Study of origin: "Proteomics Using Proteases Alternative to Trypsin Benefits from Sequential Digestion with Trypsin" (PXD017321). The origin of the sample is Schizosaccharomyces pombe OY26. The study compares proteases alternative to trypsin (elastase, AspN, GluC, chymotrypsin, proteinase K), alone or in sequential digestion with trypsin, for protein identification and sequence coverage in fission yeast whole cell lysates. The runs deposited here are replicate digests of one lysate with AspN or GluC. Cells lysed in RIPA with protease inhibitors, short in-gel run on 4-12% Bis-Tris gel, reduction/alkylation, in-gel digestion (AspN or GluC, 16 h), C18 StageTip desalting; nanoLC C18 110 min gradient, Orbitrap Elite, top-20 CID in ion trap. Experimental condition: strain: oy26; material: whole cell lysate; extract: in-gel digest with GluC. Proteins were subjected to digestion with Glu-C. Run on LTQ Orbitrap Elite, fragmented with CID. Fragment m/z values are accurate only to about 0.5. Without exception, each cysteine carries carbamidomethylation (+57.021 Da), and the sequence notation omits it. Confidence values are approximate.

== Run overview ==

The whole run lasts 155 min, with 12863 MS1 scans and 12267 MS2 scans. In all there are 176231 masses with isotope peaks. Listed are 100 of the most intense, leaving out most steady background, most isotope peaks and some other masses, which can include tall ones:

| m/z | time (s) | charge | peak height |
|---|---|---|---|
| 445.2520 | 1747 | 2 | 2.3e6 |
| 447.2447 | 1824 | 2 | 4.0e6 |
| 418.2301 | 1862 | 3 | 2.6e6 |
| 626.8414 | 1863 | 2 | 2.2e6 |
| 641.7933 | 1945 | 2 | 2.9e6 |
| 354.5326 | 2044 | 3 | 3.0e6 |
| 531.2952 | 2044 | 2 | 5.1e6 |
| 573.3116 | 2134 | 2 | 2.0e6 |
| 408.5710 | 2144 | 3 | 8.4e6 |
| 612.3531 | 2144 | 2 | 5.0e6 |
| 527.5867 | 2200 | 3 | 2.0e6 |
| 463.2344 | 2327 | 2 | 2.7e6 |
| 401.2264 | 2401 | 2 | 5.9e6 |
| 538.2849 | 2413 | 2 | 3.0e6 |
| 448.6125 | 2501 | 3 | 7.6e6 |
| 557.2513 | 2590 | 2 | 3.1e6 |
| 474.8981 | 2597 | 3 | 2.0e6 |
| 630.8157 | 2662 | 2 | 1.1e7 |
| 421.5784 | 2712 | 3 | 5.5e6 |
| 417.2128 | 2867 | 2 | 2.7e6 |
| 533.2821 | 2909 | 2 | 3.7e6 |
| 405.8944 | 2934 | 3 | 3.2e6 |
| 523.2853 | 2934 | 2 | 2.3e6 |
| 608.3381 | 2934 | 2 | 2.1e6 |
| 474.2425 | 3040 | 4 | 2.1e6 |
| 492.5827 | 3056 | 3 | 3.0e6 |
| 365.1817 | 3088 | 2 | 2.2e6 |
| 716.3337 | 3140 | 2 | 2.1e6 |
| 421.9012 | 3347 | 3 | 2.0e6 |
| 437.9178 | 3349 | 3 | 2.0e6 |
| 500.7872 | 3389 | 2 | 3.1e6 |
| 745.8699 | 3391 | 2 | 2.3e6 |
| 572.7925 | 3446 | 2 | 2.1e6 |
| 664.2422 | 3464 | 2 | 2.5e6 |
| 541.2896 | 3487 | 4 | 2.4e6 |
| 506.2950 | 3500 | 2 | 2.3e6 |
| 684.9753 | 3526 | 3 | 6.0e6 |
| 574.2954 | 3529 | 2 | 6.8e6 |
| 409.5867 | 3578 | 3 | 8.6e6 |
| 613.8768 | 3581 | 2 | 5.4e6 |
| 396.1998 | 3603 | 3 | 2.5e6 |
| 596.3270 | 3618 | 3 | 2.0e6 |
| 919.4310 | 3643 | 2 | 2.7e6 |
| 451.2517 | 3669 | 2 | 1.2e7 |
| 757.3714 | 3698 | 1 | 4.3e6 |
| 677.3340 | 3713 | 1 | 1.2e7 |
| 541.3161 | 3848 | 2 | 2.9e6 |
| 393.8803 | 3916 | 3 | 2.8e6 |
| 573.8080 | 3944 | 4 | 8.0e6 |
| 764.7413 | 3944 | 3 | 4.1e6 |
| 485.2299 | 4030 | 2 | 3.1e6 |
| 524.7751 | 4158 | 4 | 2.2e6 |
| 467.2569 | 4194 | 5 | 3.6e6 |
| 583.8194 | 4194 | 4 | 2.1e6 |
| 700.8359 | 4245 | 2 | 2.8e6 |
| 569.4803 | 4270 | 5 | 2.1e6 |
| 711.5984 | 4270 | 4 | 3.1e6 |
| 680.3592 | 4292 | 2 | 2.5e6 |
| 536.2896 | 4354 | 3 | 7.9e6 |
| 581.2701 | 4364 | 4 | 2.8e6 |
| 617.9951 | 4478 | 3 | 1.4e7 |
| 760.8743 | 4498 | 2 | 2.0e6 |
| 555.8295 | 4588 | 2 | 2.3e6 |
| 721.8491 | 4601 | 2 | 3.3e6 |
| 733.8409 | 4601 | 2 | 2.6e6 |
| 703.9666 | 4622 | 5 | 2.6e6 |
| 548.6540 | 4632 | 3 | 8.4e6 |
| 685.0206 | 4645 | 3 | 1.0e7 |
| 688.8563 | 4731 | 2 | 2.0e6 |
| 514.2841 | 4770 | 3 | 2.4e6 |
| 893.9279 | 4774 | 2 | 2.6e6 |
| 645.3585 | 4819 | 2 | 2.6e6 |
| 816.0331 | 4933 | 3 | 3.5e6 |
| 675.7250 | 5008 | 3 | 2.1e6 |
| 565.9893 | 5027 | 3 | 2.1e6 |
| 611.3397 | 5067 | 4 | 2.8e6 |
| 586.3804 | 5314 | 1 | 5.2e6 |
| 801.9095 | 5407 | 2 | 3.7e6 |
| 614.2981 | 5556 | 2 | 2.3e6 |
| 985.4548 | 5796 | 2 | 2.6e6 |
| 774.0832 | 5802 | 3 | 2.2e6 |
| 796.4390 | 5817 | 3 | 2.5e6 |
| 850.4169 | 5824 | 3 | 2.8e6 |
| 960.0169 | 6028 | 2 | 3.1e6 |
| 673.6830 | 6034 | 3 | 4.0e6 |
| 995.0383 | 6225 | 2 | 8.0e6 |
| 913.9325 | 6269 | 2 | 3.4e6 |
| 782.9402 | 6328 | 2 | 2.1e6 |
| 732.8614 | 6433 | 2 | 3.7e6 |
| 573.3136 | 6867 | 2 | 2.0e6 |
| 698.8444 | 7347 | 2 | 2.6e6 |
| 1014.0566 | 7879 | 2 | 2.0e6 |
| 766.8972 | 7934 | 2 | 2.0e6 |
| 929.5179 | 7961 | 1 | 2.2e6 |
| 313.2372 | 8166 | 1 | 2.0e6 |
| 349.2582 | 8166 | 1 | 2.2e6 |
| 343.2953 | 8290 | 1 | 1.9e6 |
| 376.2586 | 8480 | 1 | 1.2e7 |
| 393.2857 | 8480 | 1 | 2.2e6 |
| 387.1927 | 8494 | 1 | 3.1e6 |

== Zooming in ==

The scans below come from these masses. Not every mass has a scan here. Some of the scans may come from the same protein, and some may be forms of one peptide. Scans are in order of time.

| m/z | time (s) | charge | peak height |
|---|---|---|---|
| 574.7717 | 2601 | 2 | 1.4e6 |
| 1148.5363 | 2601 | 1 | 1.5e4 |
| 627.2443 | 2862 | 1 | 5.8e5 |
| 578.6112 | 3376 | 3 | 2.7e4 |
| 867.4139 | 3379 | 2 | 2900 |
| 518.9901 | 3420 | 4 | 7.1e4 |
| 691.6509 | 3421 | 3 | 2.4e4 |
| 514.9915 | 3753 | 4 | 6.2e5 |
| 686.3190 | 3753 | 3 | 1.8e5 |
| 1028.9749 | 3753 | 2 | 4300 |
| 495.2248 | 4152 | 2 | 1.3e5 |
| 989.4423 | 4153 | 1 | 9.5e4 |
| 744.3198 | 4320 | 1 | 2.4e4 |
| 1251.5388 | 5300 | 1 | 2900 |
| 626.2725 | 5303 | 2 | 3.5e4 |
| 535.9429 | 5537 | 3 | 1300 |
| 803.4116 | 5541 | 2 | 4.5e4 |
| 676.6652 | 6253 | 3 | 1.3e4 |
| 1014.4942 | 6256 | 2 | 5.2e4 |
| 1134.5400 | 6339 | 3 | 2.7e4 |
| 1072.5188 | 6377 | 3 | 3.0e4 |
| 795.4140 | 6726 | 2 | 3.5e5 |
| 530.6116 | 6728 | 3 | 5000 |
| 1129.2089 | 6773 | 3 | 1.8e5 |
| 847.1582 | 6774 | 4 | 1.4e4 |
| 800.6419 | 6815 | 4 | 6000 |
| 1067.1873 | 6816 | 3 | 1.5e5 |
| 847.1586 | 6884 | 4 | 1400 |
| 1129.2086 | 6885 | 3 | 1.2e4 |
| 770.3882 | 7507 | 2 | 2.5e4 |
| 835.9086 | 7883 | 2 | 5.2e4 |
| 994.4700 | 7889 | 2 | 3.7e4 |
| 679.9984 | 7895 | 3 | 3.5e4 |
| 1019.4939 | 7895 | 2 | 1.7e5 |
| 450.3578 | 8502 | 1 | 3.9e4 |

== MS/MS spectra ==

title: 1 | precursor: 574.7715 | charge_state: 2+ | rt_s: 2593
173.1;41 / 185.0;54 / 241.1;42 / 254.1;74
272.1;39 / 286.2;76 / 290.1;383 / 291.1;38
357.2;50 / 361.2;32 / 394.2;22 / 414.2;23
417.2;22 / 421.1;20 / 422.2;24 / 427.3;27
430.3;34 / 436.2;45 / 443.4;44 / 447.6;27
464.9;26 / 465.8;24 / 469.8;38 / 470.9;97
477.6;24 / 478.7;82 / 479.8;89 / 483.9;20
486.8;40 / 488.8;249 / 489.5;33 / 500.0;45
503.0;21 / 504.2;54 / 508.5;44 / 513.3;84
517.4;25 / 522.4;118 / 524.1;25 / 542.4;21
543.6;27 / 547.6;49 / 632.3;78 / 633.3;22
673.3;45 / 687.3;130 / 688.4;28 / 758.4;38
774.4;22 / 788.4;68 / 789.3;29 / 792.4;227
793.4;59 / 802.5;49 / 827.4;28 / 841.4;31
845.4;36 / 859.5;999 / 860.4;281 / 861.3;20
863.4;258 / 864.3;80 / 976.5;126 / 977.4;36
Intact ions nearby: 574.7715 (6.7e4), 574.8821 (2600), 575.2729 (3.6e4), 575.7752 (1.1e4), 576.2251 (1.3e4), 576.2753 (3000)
Suggested sequence: TALACRDAPSS, high
Ion assignments:
* 290.1 = y3
* 361.2 = y4
* 632.3 = y6
* 792.4 = y7
* 863.4 = y8
* 976.5 = y9
* 488.8 = y9++
* 173.1 = b2
* 286.2 = b3
* 357.2 = b4
* 673.3 = b6
* 788.4 = b7
* 859.5 = b8
* 478.7 = b9++
* 522.4 = b10++
* 272.1 = y3-H2O
* 774.4 = y7-H2O
* 845.4 = y8-H2O
* 479.8 = y9-H2O++
* 841.4 = b8-H2O
* 513.3 = b10-H2O++
* 633.3 = y6 isotope
* 789.3 = b7 isotope
* 793.4 = y7 isotope
* 860.4 = b8 isotope
* 864.3 = y8 isotope
* 977.4 = y9 isotope

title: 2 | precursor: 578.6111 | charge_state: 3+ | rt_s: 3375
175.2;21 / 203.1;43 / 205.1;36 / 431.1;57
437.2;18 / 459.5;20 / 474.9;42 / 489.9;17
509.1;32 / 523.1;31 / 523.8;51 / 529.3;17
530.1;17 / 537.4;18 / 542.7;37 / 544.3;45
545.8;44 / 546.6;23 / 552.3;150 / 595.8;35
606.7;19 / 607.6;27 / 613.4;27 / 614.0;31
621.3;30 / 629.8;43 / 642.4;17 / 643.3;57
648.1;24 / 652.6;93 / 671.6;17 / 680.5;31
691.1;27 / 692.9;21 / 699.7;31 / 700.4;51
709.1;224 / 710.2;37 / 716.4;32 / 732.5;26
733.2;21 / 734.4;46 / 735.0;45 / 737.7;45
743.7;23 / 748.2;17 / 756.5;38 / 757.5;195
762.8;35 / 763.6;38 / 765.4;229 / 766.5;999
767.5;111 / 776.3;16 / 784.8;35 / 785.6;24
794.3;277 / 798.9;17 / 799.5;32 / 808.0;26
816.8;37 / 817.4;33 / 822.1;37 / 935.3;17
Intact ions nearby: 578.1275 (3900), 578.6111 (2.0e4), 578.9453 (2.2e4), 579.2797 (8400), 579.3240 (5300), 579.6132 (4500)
Suggested sequence: TTDGTTKDDVRLPEGE, high
Ion assignments:
* 205.1 = y2
* 431.1 = y4
* 544.3 = y5
* 700.4 = y6
* 799.5 = y7
* 629.8 = y11++
* 680.5 = y12++
* 709.1 = y13++
* 766.5 = y14++
* 203.1 = b2
* 595.8 = b11++
* 652.6 = b12++
* 765.4 = b14++
* 794.3 = b15++
* 757.5 = y14-H2O++
* 175.2 = a2

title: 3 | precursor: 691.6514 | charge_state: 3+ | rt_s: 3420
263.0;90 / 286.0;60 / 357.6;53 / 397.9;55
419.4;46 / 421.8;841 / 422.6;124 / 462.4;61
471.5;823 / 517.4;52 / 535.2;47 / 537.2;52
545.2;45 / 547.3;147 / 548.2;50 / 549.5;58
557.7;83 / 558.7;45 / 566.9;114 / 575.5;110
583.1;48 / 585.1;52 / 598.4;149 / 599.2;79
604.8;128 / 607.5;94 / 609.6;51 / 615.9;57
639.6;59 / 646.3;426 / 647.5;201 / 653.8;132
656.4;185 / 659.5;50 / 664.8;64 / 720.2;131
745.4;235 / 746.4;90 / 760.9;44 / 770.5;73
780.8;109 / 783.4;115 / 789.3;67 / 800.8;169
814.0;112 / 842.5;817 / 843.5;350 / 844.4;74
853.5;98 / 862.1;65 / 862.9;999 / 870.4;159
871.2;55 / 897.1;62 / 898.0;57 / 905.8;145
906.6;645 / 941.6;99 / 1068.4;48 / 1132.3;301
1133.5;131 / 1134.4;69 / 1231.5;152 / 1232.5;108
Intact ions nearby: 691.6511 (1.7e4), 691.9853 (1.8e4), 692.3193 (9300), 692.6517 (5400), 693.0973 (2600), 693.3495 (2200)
Suggested sequence: DM[Oxidation]SPSTHNMDVPVVKRDE, high
Ion assignments:
* 547.3 = y4
* 646.3 = y5
* 745.4 = y6
* 842.5 = y7
* 421.8 = y7++
* 941.6 = y8
* 471.5 = y8++
* 720.2 = y12++
* 770.5 = y13++
* 814.0 = y14++
* 862.9 = y15++
* 575.5 = y15+++
* 1132.3 = b10
* 566.9 = b10++
* 1231.5 = b11
* 664.8 = b12++
* 853.5 = y15-H2O++
* 557.7 = b10-H2O++
* 263.0 = y2 or b2
* 905.8 = b16++ or y16++
* 548.2 = y4 isotope
* 647.5 = y5 isotope
* 746.4 = y6 isotope
* 843.5 = y7 isotope
* 1133.5 = b10 isotope
* 1232.5 = b11 isotope

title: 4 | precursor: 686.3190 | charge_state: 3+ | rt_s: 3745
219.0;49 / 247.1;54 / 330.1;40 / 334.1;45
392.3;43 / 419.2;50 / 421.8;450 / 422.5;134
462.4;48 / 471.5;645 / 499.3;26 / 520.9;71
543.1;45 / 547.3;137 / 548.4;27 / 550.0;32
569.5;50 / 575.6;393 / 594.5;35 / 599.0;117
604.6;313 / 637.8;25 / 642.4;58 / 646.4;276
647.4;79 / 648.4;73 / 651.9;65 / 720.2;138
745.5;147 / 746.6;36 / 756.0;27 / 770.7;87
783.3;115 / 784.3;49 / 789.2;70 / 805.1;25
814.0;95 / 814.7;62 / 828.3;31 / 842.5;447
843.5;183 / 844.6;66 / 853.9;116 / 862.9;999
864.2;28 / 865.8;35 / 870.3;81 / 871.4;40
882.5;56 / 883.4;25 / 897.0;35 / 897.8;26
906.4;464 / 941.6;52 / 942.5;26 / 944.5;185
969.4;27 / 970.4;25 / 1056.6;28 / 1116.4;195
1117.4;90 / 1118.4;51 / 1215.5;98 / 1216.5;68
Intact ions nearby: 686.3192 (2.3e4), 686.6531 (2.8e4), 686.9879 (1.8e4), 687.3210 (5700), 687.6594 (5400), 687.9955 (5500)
Compared with scan 3, the neutral mass is about 16.00 Da lighter. Shared peaks include that scan's y7++, y8, y8++, y12++, y13++, y14++, y15++ and y15+++. Shifted by that mass: that scan's b10 to 1116.4, b11 to 1215.5.
Suggested sequence: DMSPSTHNMDVPVVKRDE, high
Ion assignments:
* 419.2 = y3
* 547.3 = y4
* 646.4 = y5
* 745.5 = y6
* 842.5 = y7
* 421.8 = y7++
* 941.6 = y8
* 471.5 = y8++
* 1056.6 = y9
* 594.5 = y10++
* 720.2 = y12++
* 770.7 = y13++
* 814.0 = y14++
* 862.9 = y15++
* 575.6 = y15+++
* 906.4 = y16++
* 604.6 = y16+++
* 247.1 = b2
* 334.1 = b3
* 870.3 = b8
* 1116.4 = b10
* 1215.5 = b11
* 756.0 = b14++
* 897.0 = y16-H2O++
* 853.9 = y15-NH3++ or y15-H2O++
* 548.4 = y4 isotope
* 647.4 = y5 isotope
* 746.6 = y6 isotope
* 843.5 = y7 isotope
* 871.4 = b8 isotope
* 942.5 = y8 isotope
* 1117.4 = b10 isotope
* 1216.5 = b11 isotope

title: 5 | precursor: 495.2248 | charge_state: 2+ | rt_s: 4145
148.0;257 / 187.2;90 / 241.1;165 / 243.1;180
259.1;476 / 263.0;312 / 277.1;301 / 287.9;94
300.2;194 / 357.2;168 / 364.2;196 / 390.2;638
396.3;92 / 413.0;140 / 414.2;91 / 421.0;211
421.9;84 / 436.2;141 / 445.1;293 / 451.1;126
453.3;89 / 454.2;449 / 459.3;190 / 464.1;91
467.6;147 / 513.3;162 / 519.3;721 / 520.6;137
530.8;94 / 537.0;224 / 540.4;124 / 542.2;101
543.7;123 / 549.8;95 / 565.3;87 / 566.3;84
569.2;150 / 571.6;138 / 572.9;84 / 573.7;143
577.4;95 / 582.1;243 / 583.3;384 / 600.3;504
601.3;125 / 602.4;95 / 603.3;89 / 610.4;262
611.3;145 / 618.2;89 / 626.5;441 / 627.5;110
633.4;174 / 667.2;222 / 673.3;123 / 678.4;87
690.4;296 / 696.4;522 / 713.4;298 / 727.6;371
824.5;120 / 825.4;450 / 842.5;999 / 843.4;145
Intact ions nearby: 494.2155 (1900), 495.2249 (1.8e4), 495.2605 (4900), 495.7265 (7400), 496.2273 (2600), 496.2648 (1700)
Suggested sequence: GELGNEIEE, high
Ion assignments:
* 148.0 = y1
* 277.1 = y2
* 390.2 = y3
* 519.3 = y4
* 633.4 = y5
* 690.4 = y6
* 187.2 = b2
* 300.2 = b3
* 357.2 = b4
* 600.3 = b6
* 713.4 = b7
* 842.5 = b8
* 259.1 = y2-H2O
* 673.3 = y6-NH3
* 453.3 = b5-H2O
* 583.3 = b6-NH3
* 696.4 = b7-NH3
* 824.5 = b8-H2O
* 825.4 = b8-NH3
* 601.3 = b6 isotope
* 843.4 = b8 isotope

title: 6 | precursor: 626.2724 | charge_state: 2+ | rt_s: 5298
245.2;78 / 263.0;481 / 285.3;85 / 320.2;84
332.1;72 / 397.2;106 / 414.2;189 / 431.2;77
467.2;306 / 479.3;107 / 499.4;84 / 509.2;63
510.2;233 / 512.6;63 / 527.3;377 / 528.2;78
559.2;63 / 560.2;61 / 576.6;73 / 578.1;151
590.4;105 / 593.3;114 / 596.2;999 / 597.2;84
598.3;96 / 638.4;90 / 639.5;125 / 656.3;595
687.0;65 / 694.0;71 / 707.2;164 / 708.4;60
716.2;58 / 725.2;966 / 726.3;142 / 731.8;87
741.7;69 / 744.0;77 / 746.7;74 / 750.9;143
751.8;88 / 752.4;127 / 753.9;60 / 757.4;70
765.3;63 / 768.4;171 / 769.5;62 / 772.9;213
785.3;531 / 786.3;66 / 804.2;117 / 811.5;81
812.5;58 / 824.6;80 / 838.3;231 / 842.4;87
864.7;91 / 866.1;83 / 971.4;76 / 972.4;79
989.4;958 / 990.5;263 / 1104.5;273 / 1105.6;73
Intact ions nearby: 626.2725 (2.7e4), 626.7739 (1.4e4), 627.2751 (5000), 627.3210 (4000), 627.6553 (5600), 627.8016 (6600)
Suggested sequence: LGNEIEEGFDE, high
Ion assignments:
* 263.0 = y2
* 467.2 = y4
* 596.2 = y5
* 725.2 = y6
* 838.3 = y7
* 285.3 = b3
* 414.2 = b4
* 527.3 = b5
* 656.3 = b6
* 785.3 = b7
* 842.4 = b8
* 989.4 = b9
* 1104.5 = b10
* 245.2 = y2-H2O
* 707.2 = y6-H2O
* 397.2 = b4-NH3
* 509.2 = b5-H2O
* 510.2 = b5-NH3
* 638.4 = b6-H2O
* 768.4 = b7-NH3
* 971.4 = b9-H2O
* 972.4 = b9-NH3
* 757.4 = a7
* 528.2 = b5 isotope
* 597.2 = y5 isotope
* 708.4 = y6-H2O isotope
* 726.3 = y6 isotope
* 769.5 = b7-NH3 isotope
* 786.3 = b7 isotope
* 990.5 = b9 isotope
* 1105.6 = b10 isotope

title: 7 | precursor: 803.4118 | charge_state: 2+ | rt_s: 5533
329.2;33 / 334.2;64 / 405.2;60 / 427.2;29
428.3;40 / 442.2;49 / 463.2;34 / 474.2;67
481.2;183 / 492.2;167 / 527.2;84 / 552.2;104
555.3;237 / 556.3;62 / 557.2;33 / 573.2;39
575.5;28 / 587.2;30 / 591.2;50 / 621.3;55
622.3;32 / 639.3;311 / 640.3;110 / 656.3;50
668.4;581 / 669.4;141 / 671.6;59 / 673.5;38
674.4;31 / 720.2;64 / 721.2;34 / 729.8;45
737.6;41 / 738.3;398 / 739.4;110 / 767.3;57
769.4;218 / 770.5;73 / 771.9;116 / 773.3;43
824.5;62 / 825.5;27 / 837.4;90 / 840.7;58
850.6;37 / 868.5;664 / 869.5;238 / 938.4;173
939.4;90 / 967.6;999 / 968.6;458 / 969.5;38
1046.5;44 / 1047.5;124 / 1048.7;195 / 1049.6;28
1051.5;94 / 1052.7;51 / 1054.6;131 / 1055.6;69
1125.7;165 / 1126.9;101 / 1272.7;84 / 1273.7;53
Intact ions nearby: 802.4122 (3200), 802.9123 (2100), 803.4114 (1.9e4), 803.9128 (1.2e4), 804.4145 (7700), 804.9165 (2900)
Suggested sequence: GRDLIITVVSAM[Oxidation]GEE, high
Ion assignments:
* 334.2 = y3
* 481.2 = y4
* 552.2 = y5
* 639.3 = y6
* 738.3 = y7
* 837.4 = y8
* 938.4 = y9
* 1051.5 = y10
* 329.2 = b3
* 442.2 = b4
* 555.3 = b5
* 668.4 = b6
* 769.4 = b7
* 868.5 = b8
* 967.6 = b9
* 1054.6 = b10
* 1125.7 = b11
* 1272.7 = b12
* 463.2 = y4-H2O
* 621.3 = y6-H2O
* 720.2 = y7-H2O
* 850.6 = b8-H2O
* 556.3 = b5 isotope
* 640.3 = y6 isotope
* 669.4 = b6 isotope
* 721.2 = y7-H2O isotope
* 739.4 = y7 isotope
* 770.5 = b7 isotope
* 869.5 = b8 isotope
* 939.4 = y9 isotope
* 968.6 = b9 isotope
* 1052.7 = y10 isotope
* 1055.6 = b10 isotope
* 1273.7 = b12 isotope

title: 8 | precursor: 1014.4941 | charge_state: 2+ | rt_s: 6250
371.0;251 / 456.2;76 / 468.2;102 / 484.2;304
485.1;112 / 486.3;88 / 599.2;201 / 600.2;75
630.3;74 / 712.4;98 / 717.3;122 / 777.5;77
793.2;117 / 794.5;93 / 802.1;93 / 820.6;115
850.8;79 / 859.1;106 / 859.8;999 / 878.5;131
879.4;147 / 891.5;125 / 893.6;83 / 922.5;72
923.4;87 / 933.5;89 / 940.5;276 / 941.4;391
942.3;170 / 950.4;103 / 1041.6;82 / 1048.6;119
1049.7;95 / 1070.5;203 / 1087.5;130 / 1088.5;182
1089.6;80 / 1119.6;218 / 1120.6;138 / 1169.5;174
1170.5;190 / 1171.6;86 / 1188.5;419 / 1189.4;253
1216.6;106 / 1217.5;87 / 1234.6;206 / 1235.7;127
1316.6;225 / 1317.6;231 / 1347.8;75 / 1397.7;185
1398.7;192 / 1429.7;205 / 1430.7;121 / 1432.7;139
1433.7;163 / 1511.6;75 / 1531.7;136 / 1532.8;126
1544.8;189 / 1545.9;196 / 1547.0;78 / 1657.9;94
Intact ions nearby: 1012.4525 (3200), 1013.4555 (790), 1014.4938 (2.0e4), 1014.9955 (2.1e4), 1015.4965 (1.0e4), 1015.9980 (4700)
Suggested sequence: [Acetyl]-AEQIDLKTFKTDVADYE, high
Ion assignments:
* 940.5 = y8
* 1087.5 = y9
* 1188.5 = y10
* 1316.6 = y11
* 1429.7 = y12
* 1544.8 = y13
* 893.6 = y15++
* 371.0 = b3
* 484.2 = b4
* 599.2 = b5
* 712.4 = b6
* 941.4 = b8
* 1088.5 = b9
* 1216.6 = b10
* 1317.6 = b11
* 1432.7 = b12
* 1531.7 = b13
* 859.8 = b15++
* 922.5 = y8-H2O
* 1170.5 = y10-H2O
* 923.4 = b8-H2O
* 1070.5 = b9-H2O
* 456.2 = a4
* 485.1 = b4 isotope
* 600.2 = b5 isotope
* 942.3 = b8 isotope
* 1089.6 = b9 isotope
* 1171.6 = y10-H2O isotope
* 1189.4 = y10 isotope
* 1217.5 = b10 isotope
* 1430.7 = y12 isotope
* 1532.8 = b13 isotope
* 1545.9 = y13 isotope

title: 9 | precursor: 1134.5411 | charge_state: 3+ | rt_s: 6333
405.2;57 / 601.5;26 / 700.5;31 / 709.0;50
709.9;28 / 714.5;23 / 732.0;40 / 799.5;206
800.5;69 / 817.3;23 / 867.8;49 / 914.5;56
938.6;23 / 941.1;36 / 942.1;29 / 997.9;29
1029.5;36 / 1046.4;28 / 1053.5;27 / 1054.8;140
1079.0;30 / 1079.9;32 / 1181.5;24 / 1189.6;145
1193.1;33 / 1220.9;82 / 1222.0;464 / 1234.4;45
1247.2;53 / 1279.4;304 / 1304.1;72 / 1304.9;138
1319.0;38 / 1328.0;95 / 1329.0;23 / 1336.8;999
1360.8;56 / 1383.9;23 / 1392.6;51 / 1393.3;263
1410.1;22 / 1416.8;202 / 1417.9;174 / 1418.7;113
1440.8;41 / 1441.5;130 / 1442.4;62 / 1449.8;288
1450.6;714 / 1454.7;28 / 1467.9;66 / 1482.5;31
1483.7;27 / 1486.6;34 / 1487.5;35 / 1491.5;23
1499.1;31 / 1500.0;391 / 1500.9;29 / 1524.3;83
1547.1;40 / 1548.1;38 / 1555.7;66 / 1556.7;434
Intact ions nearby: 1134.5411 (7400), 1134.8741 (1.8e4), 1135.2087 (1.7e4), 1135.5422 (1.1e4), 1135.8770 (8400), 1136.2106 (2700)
Compared with scan 2, the neutral mass is about 1667.79 Da heavier. The peaks in common include that scan's y6, y7 and y13++.
Suggested sequence: YQLVNIDDGYLNLM[Oxidation]TTDGTTKDDVRLPEGE, high
Ion assignments:
* 700.5 = y6
* 799.5 = y7
* 914.5 = y8
* 1029.5 = y9
* 1416.8 = y13
* 709.0 = y13++
* 941.1 = y17++
* 1054.8 = y19++
* 1220.9 = y22++
* 1392.6 = y25++
* 1449.8 = y26++
* 1555.7 = y28++
* 405.2 = b3
* 1181.5 = b10
* 1328.0 = y24-NH3++
* 1441.5 = y26-NH3++
* 714.5 = b6-NH3
* 800.5 = y7 isotope
* 1417.9 = y13 isotope

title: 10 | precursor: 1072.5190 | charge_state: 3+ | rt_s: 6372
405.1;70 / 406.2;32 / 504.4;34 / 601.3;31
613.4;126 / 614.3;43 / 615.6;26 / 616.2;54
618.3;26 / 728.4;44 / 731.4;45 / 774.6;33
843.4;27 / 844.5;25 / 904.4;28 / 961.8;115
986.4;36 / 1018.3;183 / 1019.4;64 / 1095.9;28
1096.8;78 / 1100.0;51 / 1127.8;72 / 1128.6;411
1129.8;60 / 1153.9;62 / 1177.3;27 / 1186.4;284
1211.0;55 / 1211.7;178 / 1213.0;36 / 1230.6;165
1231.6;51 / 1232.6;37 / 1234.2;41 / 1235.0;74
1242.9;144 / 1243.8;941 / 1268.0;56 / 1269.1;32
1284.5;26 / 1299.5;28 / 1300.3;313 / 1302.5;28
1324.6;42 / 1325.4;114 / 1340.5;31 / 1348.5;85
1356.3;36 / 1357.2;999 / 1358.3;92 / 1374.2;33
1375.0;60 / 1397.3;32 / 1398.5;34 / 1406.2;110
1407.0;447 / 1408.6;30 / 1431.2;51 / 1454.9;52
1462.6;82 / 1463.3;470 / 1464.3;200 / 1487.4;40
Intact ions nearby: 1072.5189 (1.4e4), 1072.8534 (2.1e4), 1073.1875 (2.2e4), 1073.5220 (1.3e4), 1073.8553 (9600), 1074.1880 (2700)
Compared with scan 9, the neutral mass is about 186.07 Da lighter. Recurring here: that scan's b3. Shifted by that mass, divided by the ion's charge: that scan's y7 to 613.4 (y5 here), y8 to 728.4 (y6 here), y9 to 843.4 (y7 here), y13 to 1230.6 (y11 here), y19++ to 961.8 (y17++ here).
Suggested sequence: YQLVNIDDGYLNLM[Oxidation]TTDGTTKDDVRLPE, fairly high
Ion assignments:
* 613.4 = y5
* 728.4 = y6
* 843.4 = y7
* 1230.6 = y11
* 774.6 = y14++
* 961.8 = y17++
* 1242.9 = y22++
* 1406.2 = y25++
* 1462.6 = y26++
* 405.1 = b3
* 504.4 = b4
* 618.3 = b5
* 731.4 = b6
* 1408.6 = b12
* 601.3 = b5-NH3
* 1018.3 = y18++ or y27+++
* 614.3 = y5 isotope
* 1231.6 = y11 isotope

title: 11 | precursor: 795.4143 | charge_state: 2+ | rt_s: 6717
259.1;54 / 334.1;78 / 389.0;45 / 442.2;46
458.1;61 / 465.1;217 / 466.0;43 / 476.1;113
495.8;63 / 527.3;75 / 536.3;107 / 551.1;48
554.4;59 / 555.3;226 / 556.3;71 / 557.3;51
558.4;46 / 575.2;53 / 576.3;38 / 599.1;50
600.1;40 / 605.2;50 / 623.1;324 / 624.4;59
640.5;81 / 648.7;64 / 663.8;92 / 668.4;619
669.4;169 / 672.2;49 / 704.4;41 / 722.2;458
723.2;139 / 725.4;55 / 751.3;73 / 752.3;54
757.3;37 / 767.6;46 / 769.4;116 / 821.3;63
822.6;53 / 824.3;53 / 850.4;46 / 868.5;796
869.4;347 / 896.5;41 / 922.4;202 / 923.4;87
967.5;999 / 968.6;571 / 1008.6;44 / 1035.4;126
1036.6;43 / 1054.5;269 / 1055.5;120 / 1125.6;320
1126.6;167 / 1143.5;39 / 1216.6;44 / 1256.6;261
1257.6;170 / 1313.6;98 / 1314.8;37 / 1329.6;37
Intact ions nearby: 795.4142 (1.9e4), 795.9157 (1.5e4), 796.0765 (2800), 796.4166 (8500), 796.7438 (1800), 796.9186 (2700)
Against scan 7, the neutral mass is about 15.99 Da lighter. The peaks in common include scan 7's b5, b6, b7, b8, b9, b10, b11 and y3. Shifted by that mass: that scan's b12 to 1256.6, y4 to 465.1, y5 to 536.3, y6 to 623.1, y7 to 722.2.
Suggested sequence: GRDLIITVVSAMGEE, high
Ion assignments:
* 334.1 = y3
* 465.1 = y4
* 536.3 = y5
* 623.1 = y6
* 722.2 = y7
* 821.3 = y8
* 922.4 = y9
* 1035.4 = y10
* 442.2 = b4
* 555.3 = b5
* 668.4 = b6
* 769.4 = b7
* 868.5 = b8
* 967.5 = b9
* 1054.5 = b10
* 1125.6 = b11
* 1256.6 = b12
* 1313.6 = b13
* 259.1 = y2-H2O
* 605.2 = y6-H2O
* 751.3 = b7-H2O
* 850.4 = b8-H2O
* 527.3 = a5
* 466.0 = y4 isotope
* 556.3 = b5 isotope
* 669.4 = b6 isotope
* 723.2 = y7 isotope
* 869.4 = b8 isotope
* 923.4 = y9 isotope
* 968.6 = b9 isotope
* 1055.5 = b10 isotope
* 1126.6 = b11 isotope
* 1257.6 = b12 isotope

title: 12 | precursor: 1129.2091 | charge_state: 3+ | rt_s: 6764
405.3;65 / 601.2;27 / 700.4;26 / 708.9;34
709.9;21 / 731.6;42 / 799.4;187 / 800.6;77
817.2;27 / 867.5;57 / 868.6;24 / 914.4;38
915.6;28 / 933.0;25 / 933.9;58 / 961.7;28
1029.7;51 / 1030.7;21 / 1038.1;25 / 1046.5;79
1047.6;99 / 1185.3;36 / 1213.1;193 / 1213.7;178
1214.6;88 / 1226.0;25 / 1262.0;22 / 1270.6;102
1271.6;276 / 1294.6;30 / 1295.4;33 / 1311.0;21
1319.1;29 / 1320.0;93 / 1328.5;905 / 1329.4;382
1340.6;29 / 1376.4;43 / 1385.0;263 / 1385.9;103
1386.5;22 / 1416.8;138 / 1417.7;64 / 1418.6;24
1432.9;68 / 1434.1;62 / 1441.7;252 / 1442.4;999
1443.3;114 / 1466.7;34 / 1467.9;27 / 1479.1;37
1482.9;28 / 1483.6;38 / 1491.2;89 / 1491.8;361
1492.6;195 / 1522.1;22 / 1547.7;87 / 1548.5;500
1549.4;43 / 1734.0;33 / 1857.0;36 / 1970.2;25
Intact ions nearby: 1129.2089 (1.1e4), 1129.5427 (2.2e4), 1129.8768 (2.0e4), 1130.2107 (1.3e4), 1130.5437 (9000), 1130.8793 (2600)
Against scan 9, this peptide measures about 16.00 Da lighter. Recurring here: scan 9's b3, y6, y7, y8, y9, y13 and y13++. Moved by the same mass, divided by the ion's charge: that scan's y17++ to 933.0, y19++ to 1046.5, y22++ to 1213.1, y25++ to 1385.0, y26++ to 1441.7.
Suggested sequence: YQLVNIDDGYLNLMTTDGTTKDDVRLPEGE, high
Ion assignments:
* 700.4 = y6
* 799.4 = y7
* 914.4 = y8
* 1029.7 = y9
* 1416.8 = y13
* 708.9 = y13++
* 817.2 = y15++
* 1734.0 = y16
* 867.5 = y16++
* 933.0 = y17++
* 1046.5 = y19++
* 1213.1 = y22++
* 1270.6 = y23++
* 1328.5 = y24++
* 1385.0 = y25++
* 1441.7 = y26++
* 1491.2 = y27++
* 1547.7 = y28++
* 405.3 = b3
* 731.6 = b6
* 1294.6 = b11
* 1319.1 = y24-H2O++
* 800.6 = y7 isotope
* 915.6 = y8 isotope
* 1030.7 = y9 isotope
* 1417.7 = y13 isotope

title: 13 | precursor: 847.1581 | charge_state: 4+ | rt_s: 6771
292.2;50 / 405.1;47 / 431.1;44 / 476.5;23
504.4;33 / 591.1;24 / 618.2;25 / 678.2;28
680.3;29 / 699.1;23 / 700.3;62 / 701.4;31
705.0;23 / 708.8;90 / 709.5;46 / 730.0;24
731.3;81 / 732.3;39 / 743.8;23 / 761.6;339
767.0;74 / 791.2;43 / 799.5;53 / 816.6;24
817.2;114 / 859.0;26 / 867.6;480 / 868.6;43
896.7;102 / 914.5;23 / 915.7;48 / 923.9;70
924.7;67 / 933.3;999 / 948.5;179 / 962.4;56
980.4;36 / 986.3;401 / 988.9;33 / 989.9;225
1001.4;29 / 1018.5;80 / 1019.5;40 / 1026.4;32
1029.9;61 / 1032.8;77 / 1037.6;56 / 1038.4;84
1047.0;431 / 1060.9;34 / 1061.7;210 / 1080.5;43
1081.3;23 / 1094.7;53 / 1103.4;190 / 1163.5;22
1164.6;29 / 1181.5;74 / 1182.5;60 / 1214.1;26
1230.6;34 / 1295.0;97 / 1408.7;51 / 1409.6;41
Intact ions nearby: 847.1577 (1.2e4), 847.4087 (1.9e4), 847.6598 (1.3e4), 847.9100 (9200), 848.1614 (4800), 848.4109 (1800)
Same neutral mass as scan 12, in a different charge state and at about the same time. Shared peaks include that scan's b6, y6, y7, y8, y13++, y15++, y16++ and y17++.
Suggested sequence: YQLVNIDDGYLNLMTTDGTTKDDVRLPEGE, high
Ion assignments:
* 431.1 = y4
* 700.3 = y6
* 799.5 = y7
* 914.5 = y8
* 708.8 = y13++
* 817.2 = y15++
* 867.6 = y16++
* 933.3 = y17++
* 989.9 = y18++
* 1103.4 = y20++
* 292.2 = b2
* 405.1 = b3
* 504.4 = b4
* 618.2 = b5
* 731.3 = b6
* 1018.5 = b9
* 1181.5 = b10
* 1408.7 = b12
* 761.6 = b13++
* 948.5 = b25+++
* 986.3 = b26+++
* 1061.7 = b28+++
* 1001.4 = b9-NH3
* 1163.5 = b10-H2O
* 1164.6 = b10-NH3
* 701.4 = y6 isotope
* 732.3 = b6 isotope
* 1019.5 = b9 isotope
* 1182.5 = b10 isotope
* 1409.6 = b12 isotope

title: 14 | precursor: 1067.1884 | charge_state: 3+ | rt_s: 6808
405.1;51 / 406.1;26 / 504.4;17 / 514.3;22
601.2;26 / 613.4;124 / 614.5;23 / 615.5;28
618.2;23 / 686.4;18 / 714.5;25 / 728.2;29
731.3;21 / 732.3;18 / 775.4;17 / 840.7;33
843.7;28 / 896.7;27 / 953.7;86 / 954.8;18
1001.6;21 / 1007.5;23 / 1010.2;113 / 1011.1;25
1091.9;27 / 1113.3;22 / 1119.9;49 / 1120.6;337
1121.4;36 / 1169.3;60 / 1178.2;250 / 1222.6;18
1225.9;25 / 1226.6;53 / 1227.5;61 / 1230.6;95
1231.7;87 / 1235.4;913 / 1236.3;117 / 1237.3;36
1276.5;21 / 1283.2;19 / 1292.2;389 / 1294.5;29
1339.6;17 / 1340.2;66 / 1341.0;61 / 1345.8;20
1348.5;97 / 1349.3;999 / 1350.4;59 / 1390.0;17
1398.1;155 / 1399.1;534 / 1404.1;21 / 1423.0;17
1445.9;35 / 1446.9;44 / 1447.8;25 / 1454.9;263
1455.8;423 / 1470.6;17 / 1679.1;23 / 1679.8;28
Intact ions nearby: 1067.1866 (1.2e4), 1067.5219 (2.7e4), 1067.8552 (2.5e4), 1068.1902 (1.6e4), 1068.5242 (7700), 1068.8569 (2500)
Relative to scan 10, this peptide measures about 15.99 Da lighter. The peaks in common include scan 10's b3, b5, b6, y5 and y11. Shifted by that mass, divided by the ion's charge: scan 10's y17++ to 953.7, y22++ to 1235.4, y25++ to 1398.1, y26++ to 1454.9.
Suggested sequence: YQLVNIDDGYLNLMTTDGTTKDDVRLPE, high
Ion assignments:
* 514.3 = y4
* 613.4 = y5
* 1230.6 = y11
* 1446.9 = y13
* 896.7 = y16++
* 953.7 = y17++
* 1010.2 = y18++
* 1119.9 = y20++
* 1235.4 = y22++
* 1348.5 = y24++
* 1398.1 = y25++
* 1454.9 = y26++
* 405.1 = b3
* 618.2 = b5
* 731.3 = b6
* 601.2 = b5-NH3
* 714.5 = b6-NH3
* 1276.5 = b11-H2O
* 614.5 = y5 isotope
* 1231.7 = y11 isotope
* 1447.8 = y13 isotope

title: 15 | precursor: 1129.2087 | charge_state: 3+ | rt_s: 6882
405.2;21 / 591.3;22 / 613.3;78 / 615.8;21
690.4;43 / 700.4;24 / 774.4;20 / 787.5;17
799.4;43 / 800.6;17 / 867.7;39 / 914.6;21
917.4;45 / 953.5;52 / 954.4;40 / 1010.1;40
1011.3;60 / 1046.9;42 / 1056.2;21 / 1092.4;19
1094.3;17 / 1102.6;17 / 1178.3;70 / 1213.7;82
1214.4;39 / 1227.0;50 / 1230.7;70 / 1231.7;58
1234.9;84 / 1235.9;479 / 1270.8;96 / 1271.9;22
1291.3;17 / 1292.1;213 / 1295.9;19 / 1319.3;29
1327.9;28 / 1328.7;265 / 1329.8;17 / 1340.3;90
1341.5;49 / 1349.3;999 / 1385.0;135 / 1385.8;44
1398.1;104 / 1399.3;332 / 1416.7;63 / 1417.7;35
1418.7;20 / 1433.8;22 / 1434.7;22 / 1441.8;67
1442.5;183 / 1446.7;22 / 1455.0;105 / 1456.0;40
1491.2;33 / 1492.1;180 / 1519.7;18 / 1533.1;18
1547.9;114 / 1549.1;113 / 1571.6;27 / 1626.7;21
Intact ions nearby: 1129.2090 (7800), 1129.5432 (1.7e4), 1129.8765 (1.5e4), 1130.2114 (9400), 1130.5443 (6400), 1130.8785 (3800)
The same neutral mass as scan 13, in a different charge state, but 2 min later. The peaks in common include scan 13's b3, y6, y7, y8 and y16++.
Suggested sequence: YQLVNIDDGYLNLMTTDGTTKDDVRLPEGE, fairly high
Ion assignments:
* 700.4 = y6
* 799.4 = y7
* 914.6 = y8
* 1416.7 = y13
* 867.7 = y16++
* 1270.8 = y23++
* 1385.0 = y25++
* 1441.8 = y26++
* 1491.2 = y27++
* 1547.9 = y28++
* 405.2 = b3
* 800.6 = y7 isotope
* 1417.7 = y13 isotope

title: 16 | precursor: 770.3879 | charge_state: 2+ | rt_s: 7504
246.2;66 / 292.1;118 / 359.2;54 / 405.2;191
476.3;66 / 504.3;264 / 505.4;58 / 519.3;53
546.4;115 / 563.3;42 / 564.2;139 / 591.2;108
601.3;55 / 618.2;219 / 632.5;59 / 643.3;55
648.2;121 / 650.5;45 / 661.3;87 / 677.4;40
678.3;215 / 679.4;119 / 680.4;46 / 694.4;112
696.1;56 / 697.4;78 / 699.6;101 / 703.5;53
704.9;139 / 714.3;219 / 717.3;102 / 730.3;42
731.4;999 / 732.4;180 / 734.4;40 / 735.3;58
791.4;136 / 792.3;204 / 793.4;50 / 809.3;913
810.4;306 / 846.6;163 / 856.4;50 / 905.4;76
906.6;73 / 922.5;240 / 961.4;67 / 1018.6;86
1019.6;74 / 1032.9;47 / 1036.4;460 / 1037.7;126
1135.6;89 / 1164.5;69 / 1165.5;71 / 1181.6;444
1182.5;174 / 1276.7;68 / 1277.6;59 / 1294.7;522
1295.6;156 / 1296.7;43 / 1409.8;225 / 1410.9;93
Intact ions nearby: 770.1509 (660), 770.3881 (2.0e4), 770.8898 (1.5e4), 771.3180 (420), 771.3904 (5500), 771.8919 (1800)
Against scan 14, the neutral mass is about 1659.78 Da lighter. Shared peaks include scan 14's b3, b5 and b6.
Suggested sequence: YQLVNIDDGYLNL, high
Ion assignments:
* 246.2 = y2
* 359.2 = y3
* 694.4 = y6
* 809.3 = y7
* 922.5 = y8
* 1036.4 = y9
* 1135.6 = y10
* 292.1 = b2
* 405.2 = b3
* 504.3 = b4
* 618.2 = b5
* 731.4 = b6
* 846.6 = b7
* 961.4 = b8
* 1018.6 = b9
* 1181.6 = b10
* 1294.7 = b11
* 677.4 = y6-NH3
* 791.4 = y7-H2O
* 792.3 = y7-NH3
* 905.4 = y8-NH3
* 601.3 = b5-NH3
* 714.3 = b6-NH3
* 1164.5 = b10-NH3
* 1276.7 = b11-H2O
* 476.3 = a4
* 703.5 = a6
* 505.4 = b4 isotope
* 732.4 = b6 isotope
* 793.4 = y7-NH3 isotope
* 810.4 = y7 isotope
* 1182.5 = b10 isotope
* 1295.6 = b11 isotope

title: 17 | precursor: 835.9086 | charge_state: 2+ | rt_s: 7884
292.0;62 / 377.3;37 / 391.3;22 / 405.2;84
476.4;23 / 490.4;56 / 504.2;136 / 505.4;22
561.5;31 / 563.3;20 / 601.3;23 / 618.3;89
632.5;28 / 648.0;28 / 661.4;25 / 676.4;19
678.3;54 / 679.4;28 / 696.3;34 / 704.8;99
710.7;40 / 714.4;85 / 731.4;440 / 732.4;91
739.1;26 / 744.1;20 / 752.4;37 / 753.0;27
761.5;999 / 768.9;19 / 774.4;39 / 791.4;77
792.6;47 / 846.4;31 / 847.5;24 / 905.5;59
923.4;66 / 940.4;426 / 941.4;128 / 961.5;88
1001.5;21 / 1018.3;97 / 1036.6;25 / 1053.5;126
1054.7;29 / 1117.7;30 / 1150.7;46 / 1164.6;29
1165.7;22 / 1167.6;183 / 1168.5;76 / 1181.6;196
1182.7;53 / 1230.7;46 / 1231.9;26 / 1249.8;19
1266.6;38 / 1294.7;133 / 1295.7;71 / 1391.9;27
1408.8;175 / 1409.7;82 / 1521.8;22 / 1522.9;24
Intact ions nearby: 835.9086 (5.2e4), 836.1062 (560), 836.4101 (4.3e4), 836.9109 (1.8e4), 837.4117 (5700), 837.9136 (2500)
Against scan 16, this peptide measures about 131.04 Da heavier. Recurring here: scan 16's b4, b5, b6, b7, b8, b9, b10 and b11. Shifted by that mass: scan 16's y3 to 490.4 (y4 here), y7 to 940.4 (y8 here), y8 to 1053.5 (y9 here), y9 to 1167.6 (y10 here).
Suggested sequence: YQLVNIDDGYLNLM, high
Ion assignments:
* 490.4 = y4
* 940.4 = y8
* 1053.5 = y9
* 1167.6 = y10
* 292.0 = b2
* 405.2 = b3
* 504.2 = b4
* 618.3 = b5
* 731.4 = b6
* 846.4 = b7
* 961.5 = b8
* 1018.3 = b9
* 1181.6 = b10
* 1294.7 = b11
* 1408.8 = b12
* 1521.8 = b13
* 923.4 = y8-NH3
* 601.3 = b5-NH3
* 714.4 = b6-NH3
* 1001.5 = b9-NH3
* 1164.6 = b10-NH3
* 476.4 = a4
* 505.4 = b4 isotope
* 732.4 = b6 isotope
* 941.4 = y8 isotope
* 1165.7 = b10-NH3 isotope
* 1168.5 = y10 isotope
* 1182.7 = b10 isotope
* 1295.7 = b11 isotope
* 1409.7 = b12 isotope
* 1522.9 = b13 isotope

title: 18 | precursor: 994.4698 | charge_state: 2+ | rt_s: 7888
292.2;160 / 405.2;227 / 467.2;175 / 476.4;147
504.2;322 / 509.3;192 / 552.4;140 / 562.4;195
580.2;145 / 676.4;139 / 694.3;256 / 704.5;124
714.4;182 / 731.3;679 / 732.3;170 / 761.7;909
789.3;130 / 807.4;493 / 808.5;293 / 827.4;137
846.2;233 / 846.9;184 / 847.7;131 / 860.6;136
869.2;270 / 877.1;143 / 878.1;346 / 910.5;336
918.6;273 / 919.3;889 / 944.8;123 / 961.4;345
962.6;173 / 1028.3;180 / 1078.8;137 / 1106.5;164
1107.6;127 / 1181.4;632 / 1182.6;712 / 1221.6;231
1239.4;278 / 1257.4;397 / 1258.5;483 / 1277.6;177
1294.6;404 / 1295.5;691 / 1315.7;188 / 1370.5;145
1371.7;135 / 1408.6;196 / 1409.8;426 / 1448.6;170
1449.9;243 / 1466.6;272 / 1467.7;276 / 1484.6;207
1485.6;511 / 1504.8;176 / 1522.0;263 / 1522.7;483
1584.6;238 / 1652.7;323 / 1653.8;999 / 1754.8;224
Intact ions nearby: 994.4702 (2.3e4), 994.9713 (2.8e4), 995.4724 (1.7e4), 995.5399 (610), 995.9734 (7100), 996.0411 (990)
Against scan 17, the neutral mass is about 317.12 Da heavier. The peaks in common include scan 17's b3, b4, b6, b7, b8, b10, b11 and b12. Moved by the same mass: scan 17's y4 to 807.4 (y7 here), y8 to 1257.4 (y11 here), y9 to 1370.5 (y12 here), y10 to 1484.6 (y13 here).
Suggested sequence: YQLVNIDDGYLNLMTTD, high
Ion assignments:
* 467.2 = y4
* 580.2 = y5
* 694.3 = y6
* 807.4 = y7
* 1257.4 = y11
* 1370.5 = y12
* 1484.6 = y13
* 405.2 = b3
* 504.2 = b4
* 731.3 = b6
* 846.2 = b7
* 961.4 = b8
* 1181.4 = b10
* 1294.6 = b11
* 1408.6 = b12
* 1652.7 = b14
* 789.3 = y7-H2O
* 1239.4 = y11-H2O
* 1466.6 = y13-H2O
* 714.4 = b6-NH3
* 1277.6 = b11-NH3
* 732.3 = b6 isotope
* 808.5 = y7 isotope
* 1467.7 = y13-H2O isotope

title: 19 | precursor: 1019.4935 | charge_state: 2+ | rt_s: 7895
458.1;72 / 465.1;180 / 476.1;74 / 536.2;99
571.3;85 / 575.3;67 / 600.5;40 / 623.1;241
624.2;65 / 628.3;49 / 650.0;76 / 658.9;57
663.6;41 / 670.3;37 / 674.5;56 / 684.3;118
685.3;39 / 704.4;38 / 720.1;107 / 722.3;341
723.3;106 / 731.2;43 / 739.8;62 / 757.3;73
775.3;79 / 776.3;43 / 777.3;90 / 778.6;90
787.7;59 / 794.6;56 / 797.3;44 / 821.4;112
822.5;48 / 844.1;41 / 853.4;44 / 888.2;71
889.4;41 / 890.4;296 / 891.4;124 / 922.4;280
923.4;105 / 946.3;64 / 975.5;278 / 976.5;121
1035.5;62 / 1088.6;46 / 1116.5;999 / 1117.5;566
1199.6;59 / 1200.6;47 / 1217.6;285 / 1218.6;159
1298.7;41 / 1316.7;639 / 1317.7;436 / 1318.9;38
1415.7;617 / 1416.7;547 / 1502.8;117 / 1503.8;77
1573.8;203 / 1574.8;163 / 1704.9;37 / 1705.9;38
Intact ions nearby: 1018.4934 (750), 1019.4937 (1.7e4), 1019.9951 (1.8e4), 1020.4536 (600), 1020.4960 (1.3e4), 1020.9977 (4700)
Relative to scan 11, this peptide measures about 448.16 Da heavier. Recurring here: that scan's y4, y5, y6, y7, y8, y9 and y10. Moved by the same mass: scan 11's b4 to 890.4 (b8 here), b6 to 1116.5 (b10 here), b7 to 1217.6 (b11 here), b8 to 1316.7 (b12 here), b9 to 1415.7 (b13 here).
Suggested sequence: GFDEGRDLIITVVSAMGEE, high
Ion assignments:
* 465.1 = y4
* 536.2 = y5
* 623.1 = y6
* 722.3 = y7
* 821.4 = y8
* 922.4 = y9
* 1035.5 = y10
* 777.3 = b7
* 890.4 = b8
* 1116.5 = b10
* 1217.6 = b11
* 1316.7 = b12
* 658.9 = b12++
* 1415.7 = b13
* 1502.8 = b14
* 1573.8 = b15
* 1704.9 = b16
* 704.4 = y7-H2O
* 1199.6 = b11-H2O
* 1298.7 = b12-H2O
* 778.6 = b15-H2O++
* 975.5 = a9
* 1088.6 = a10
* 624.2 = y6 isotope
* 723.3 = y7 isotope
* 822.5 = y8 isotope
* 891.4 = b8 isotope
* 923.4 = y9 isotope
* 1117.5 = b10 isotope
* 1218.6 = b11 isotope
* 1317.7 = b12 isotope
* 1416.7 = b13 isotope
* 1503.8 = b14 isotope
* 1574.8 = b15 isotope
* 1705.9 = b16 isotope

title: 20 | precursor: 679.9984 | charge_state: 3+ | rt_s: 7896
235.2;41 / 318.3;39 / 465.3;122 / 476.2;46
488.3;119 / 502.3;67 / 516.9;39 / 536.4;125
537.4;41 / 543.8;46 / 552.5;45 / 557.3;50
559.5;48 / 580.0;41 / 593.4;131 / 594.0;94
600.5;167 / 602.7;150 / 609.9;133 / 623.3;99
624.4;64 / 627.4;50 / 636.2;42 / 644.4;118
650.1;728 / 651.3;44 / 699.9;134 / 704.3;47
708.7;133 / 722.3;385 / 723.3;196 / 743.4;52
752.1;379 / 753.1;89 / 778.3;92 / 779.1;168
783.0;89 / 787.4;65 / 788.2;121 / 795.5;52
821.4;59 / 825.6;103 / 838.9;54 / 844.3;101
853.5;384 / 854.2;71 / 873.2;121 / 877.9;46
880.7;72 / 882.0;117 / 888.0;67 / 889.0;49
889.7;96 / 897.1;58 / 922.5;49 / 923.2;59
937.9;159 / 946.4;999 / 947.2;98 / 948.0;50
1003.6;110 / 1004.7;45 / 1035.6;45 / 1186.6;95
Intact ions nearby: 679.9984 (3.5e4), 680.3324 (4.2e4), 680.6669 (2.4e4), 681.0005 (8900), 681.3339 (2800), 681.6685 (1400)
Same neutral mass as scan 19, in a different charge state and at about the same time. Recurring here: scan 19's y4, y5, y6, y7, y8, y9 and y10.
Suggested sequence: GFDEGRDLIITVVSAMGEE, high
Ion assignments:
* 465.3 = y4
* 536.4 = y5
* 623.3 = y6
* 722.3 = y7
* 821.4 = y8
* 922.5 = y9
* 1035.6 = y10
* 795.5 = y15++
* 1003.6 = b9
* 502.3 = b9++
* 708.7 = b13++
* 752.1 = b14++
* 946.4 = b18++
* 704.3 = y7-H2O
* 488.3 = b5-H2O
* 644.4 = b6-H2O
* 600.5 = b11-H2O++
* 650.1 = b12-H2O++
* 844.3 = b16-H2O++
* 537.4 = y5 isotope
* 723.3 = y7 isotope
* 1004.7 = b9 isotope

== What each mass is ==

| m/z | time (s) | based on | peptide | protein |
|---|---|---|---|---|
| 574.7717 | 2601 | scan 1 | TALACRDAPSS | tif51a |
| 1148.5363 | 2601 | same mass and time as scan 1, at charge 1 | TALACRDAPSS | tif51a |
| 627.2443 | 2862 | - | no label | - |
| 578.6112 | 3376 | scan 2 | TTDGTTKDDVRLPEGE | tif51a (or a close relative) |
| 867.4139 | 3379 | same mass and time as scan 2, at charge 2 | TTDGTTKDDVRLPEGE | tif51a (or a close relative) |
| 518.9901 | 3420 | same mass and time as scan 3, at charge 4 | DM[Oxidation]SPSTHNMDVPVVKRDE | tif51a (or a close relative) |
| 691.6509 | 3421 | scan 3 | DM[Oxidation]SPSTHNMDVPVVKRDE | tif51a (or a close relative) |
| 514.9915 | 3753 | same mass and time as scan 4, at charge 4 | DMSPSTHNMDVPVVKRDE | tif51a (or a close relative) |
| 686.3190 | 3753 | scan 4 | DMSPSTHNMDVPVVKRDE | tif51a (or a close relative) |
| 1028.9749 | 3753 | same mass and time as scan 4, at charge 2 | DMSPSTHNMDVPVVKRDE | tif51a (or a close relative) |
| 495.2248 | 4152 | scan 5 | GELGNEIEE | tif51a (or a close relative) |
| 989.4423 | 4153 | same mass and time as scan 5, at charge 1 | GELGNEIEE | tif51a (or a close relative) |
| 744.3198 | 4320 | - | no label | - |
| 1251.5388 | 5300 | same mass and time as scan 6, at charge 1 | LGNEIEEGFDE | tif51a |
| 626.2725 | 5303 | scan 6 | LGNEIEEGFDE | tif51a |
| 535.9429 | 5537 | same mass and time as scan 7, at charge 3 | GRDLIITVVSAM[Oxidation]GEE | tif51a |
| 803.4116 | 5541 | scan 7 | GRDLIITVVSAM[Oxidation]GEE | tif51a |
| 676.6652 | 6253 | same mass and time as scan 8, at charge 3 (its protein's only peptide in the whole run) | [Acetyl]-AEQIDLKTFKTDVADYE | SPAC25B8.10 (rests on one peptide) |
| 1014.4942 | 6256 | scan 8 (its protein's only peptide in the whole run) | [Acetyl]-AEQIDLKTFKTDVADYE | SPAC25B8.10 (rests on one peptide) |
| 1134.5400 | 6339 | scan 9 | YQLVNIDDGYLNLM[Oxidation]TTDGTTKDDVRLPEGE | tif51a (or a close relative) |
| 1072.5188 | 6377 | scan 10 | YQLVNIDDGYLNLM[Oxidation]TTDGTTKDDVRLPE | tif51a (or a close relative) |
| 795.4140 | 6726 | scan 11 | GRDLIITVVSAMGEE | tif51a |
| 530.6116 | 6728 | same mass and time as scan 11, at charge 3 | GRDLIITVVSAMGEE | tif51a |
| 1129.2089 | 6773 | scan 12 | YQLVNIDDGYLNLMTTDGTTKDDVRLPEGE | tif51a (or a close relative) |
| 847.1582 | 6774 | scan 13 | YQLVNIDDGYLNLMTTDGTTKDDVRLPEGE | tif51a (or a close relative) |
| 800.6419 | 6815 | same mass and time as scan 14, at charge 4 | YQLVNIDDGYLNLMTTDGTTKDDVRLPE | tif51a (or a close relative) |
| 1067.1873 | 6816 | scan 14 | YQLVNIDDGYLNLMTTDGTTKDDVRLPE | tif51a (or a close relative) |
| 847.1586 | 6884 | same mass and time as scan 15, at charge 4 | YQLVNIDDGYLNLMTTDGTTKDDVRLPEGE | tif51a (or a close relative) |
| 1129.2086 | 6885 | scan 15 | YQLVNIDDGYLNLMTTDGTTKDDVRLPEGE | tif51a (or a close relative) |
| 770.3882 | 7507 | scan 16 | YQLVNIDDGYLNL | tif51a (or a close relative) |
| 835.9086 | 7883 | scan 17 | YQLVNIDDGYLNLM | tif51a (or a close relative) |
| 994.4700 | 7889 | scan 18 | YQLVNIDDGYLNLMTTD | tif51a (or a close relative) |
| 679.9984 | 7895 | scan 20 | GFDEGRDLIITVVSAMGEE | tif51a |
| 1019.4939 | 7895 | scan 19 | GFDEGRDLIITVVSAMGEE | tif51a |
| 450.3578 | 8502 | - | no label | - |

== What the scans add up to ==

- Scans 1, 2, 3, 4, 5, 6, 7, 9, 10, 11, 12, 13, 14, 15, 16, 17, 18, 19 and 20: 12 peptides of Eukaryotic translation initiation factor 5A-1 (tif51a, P56289). These scans cover residues 73-157 of its 157 residues. 8 of the peptides could also come from a close relative.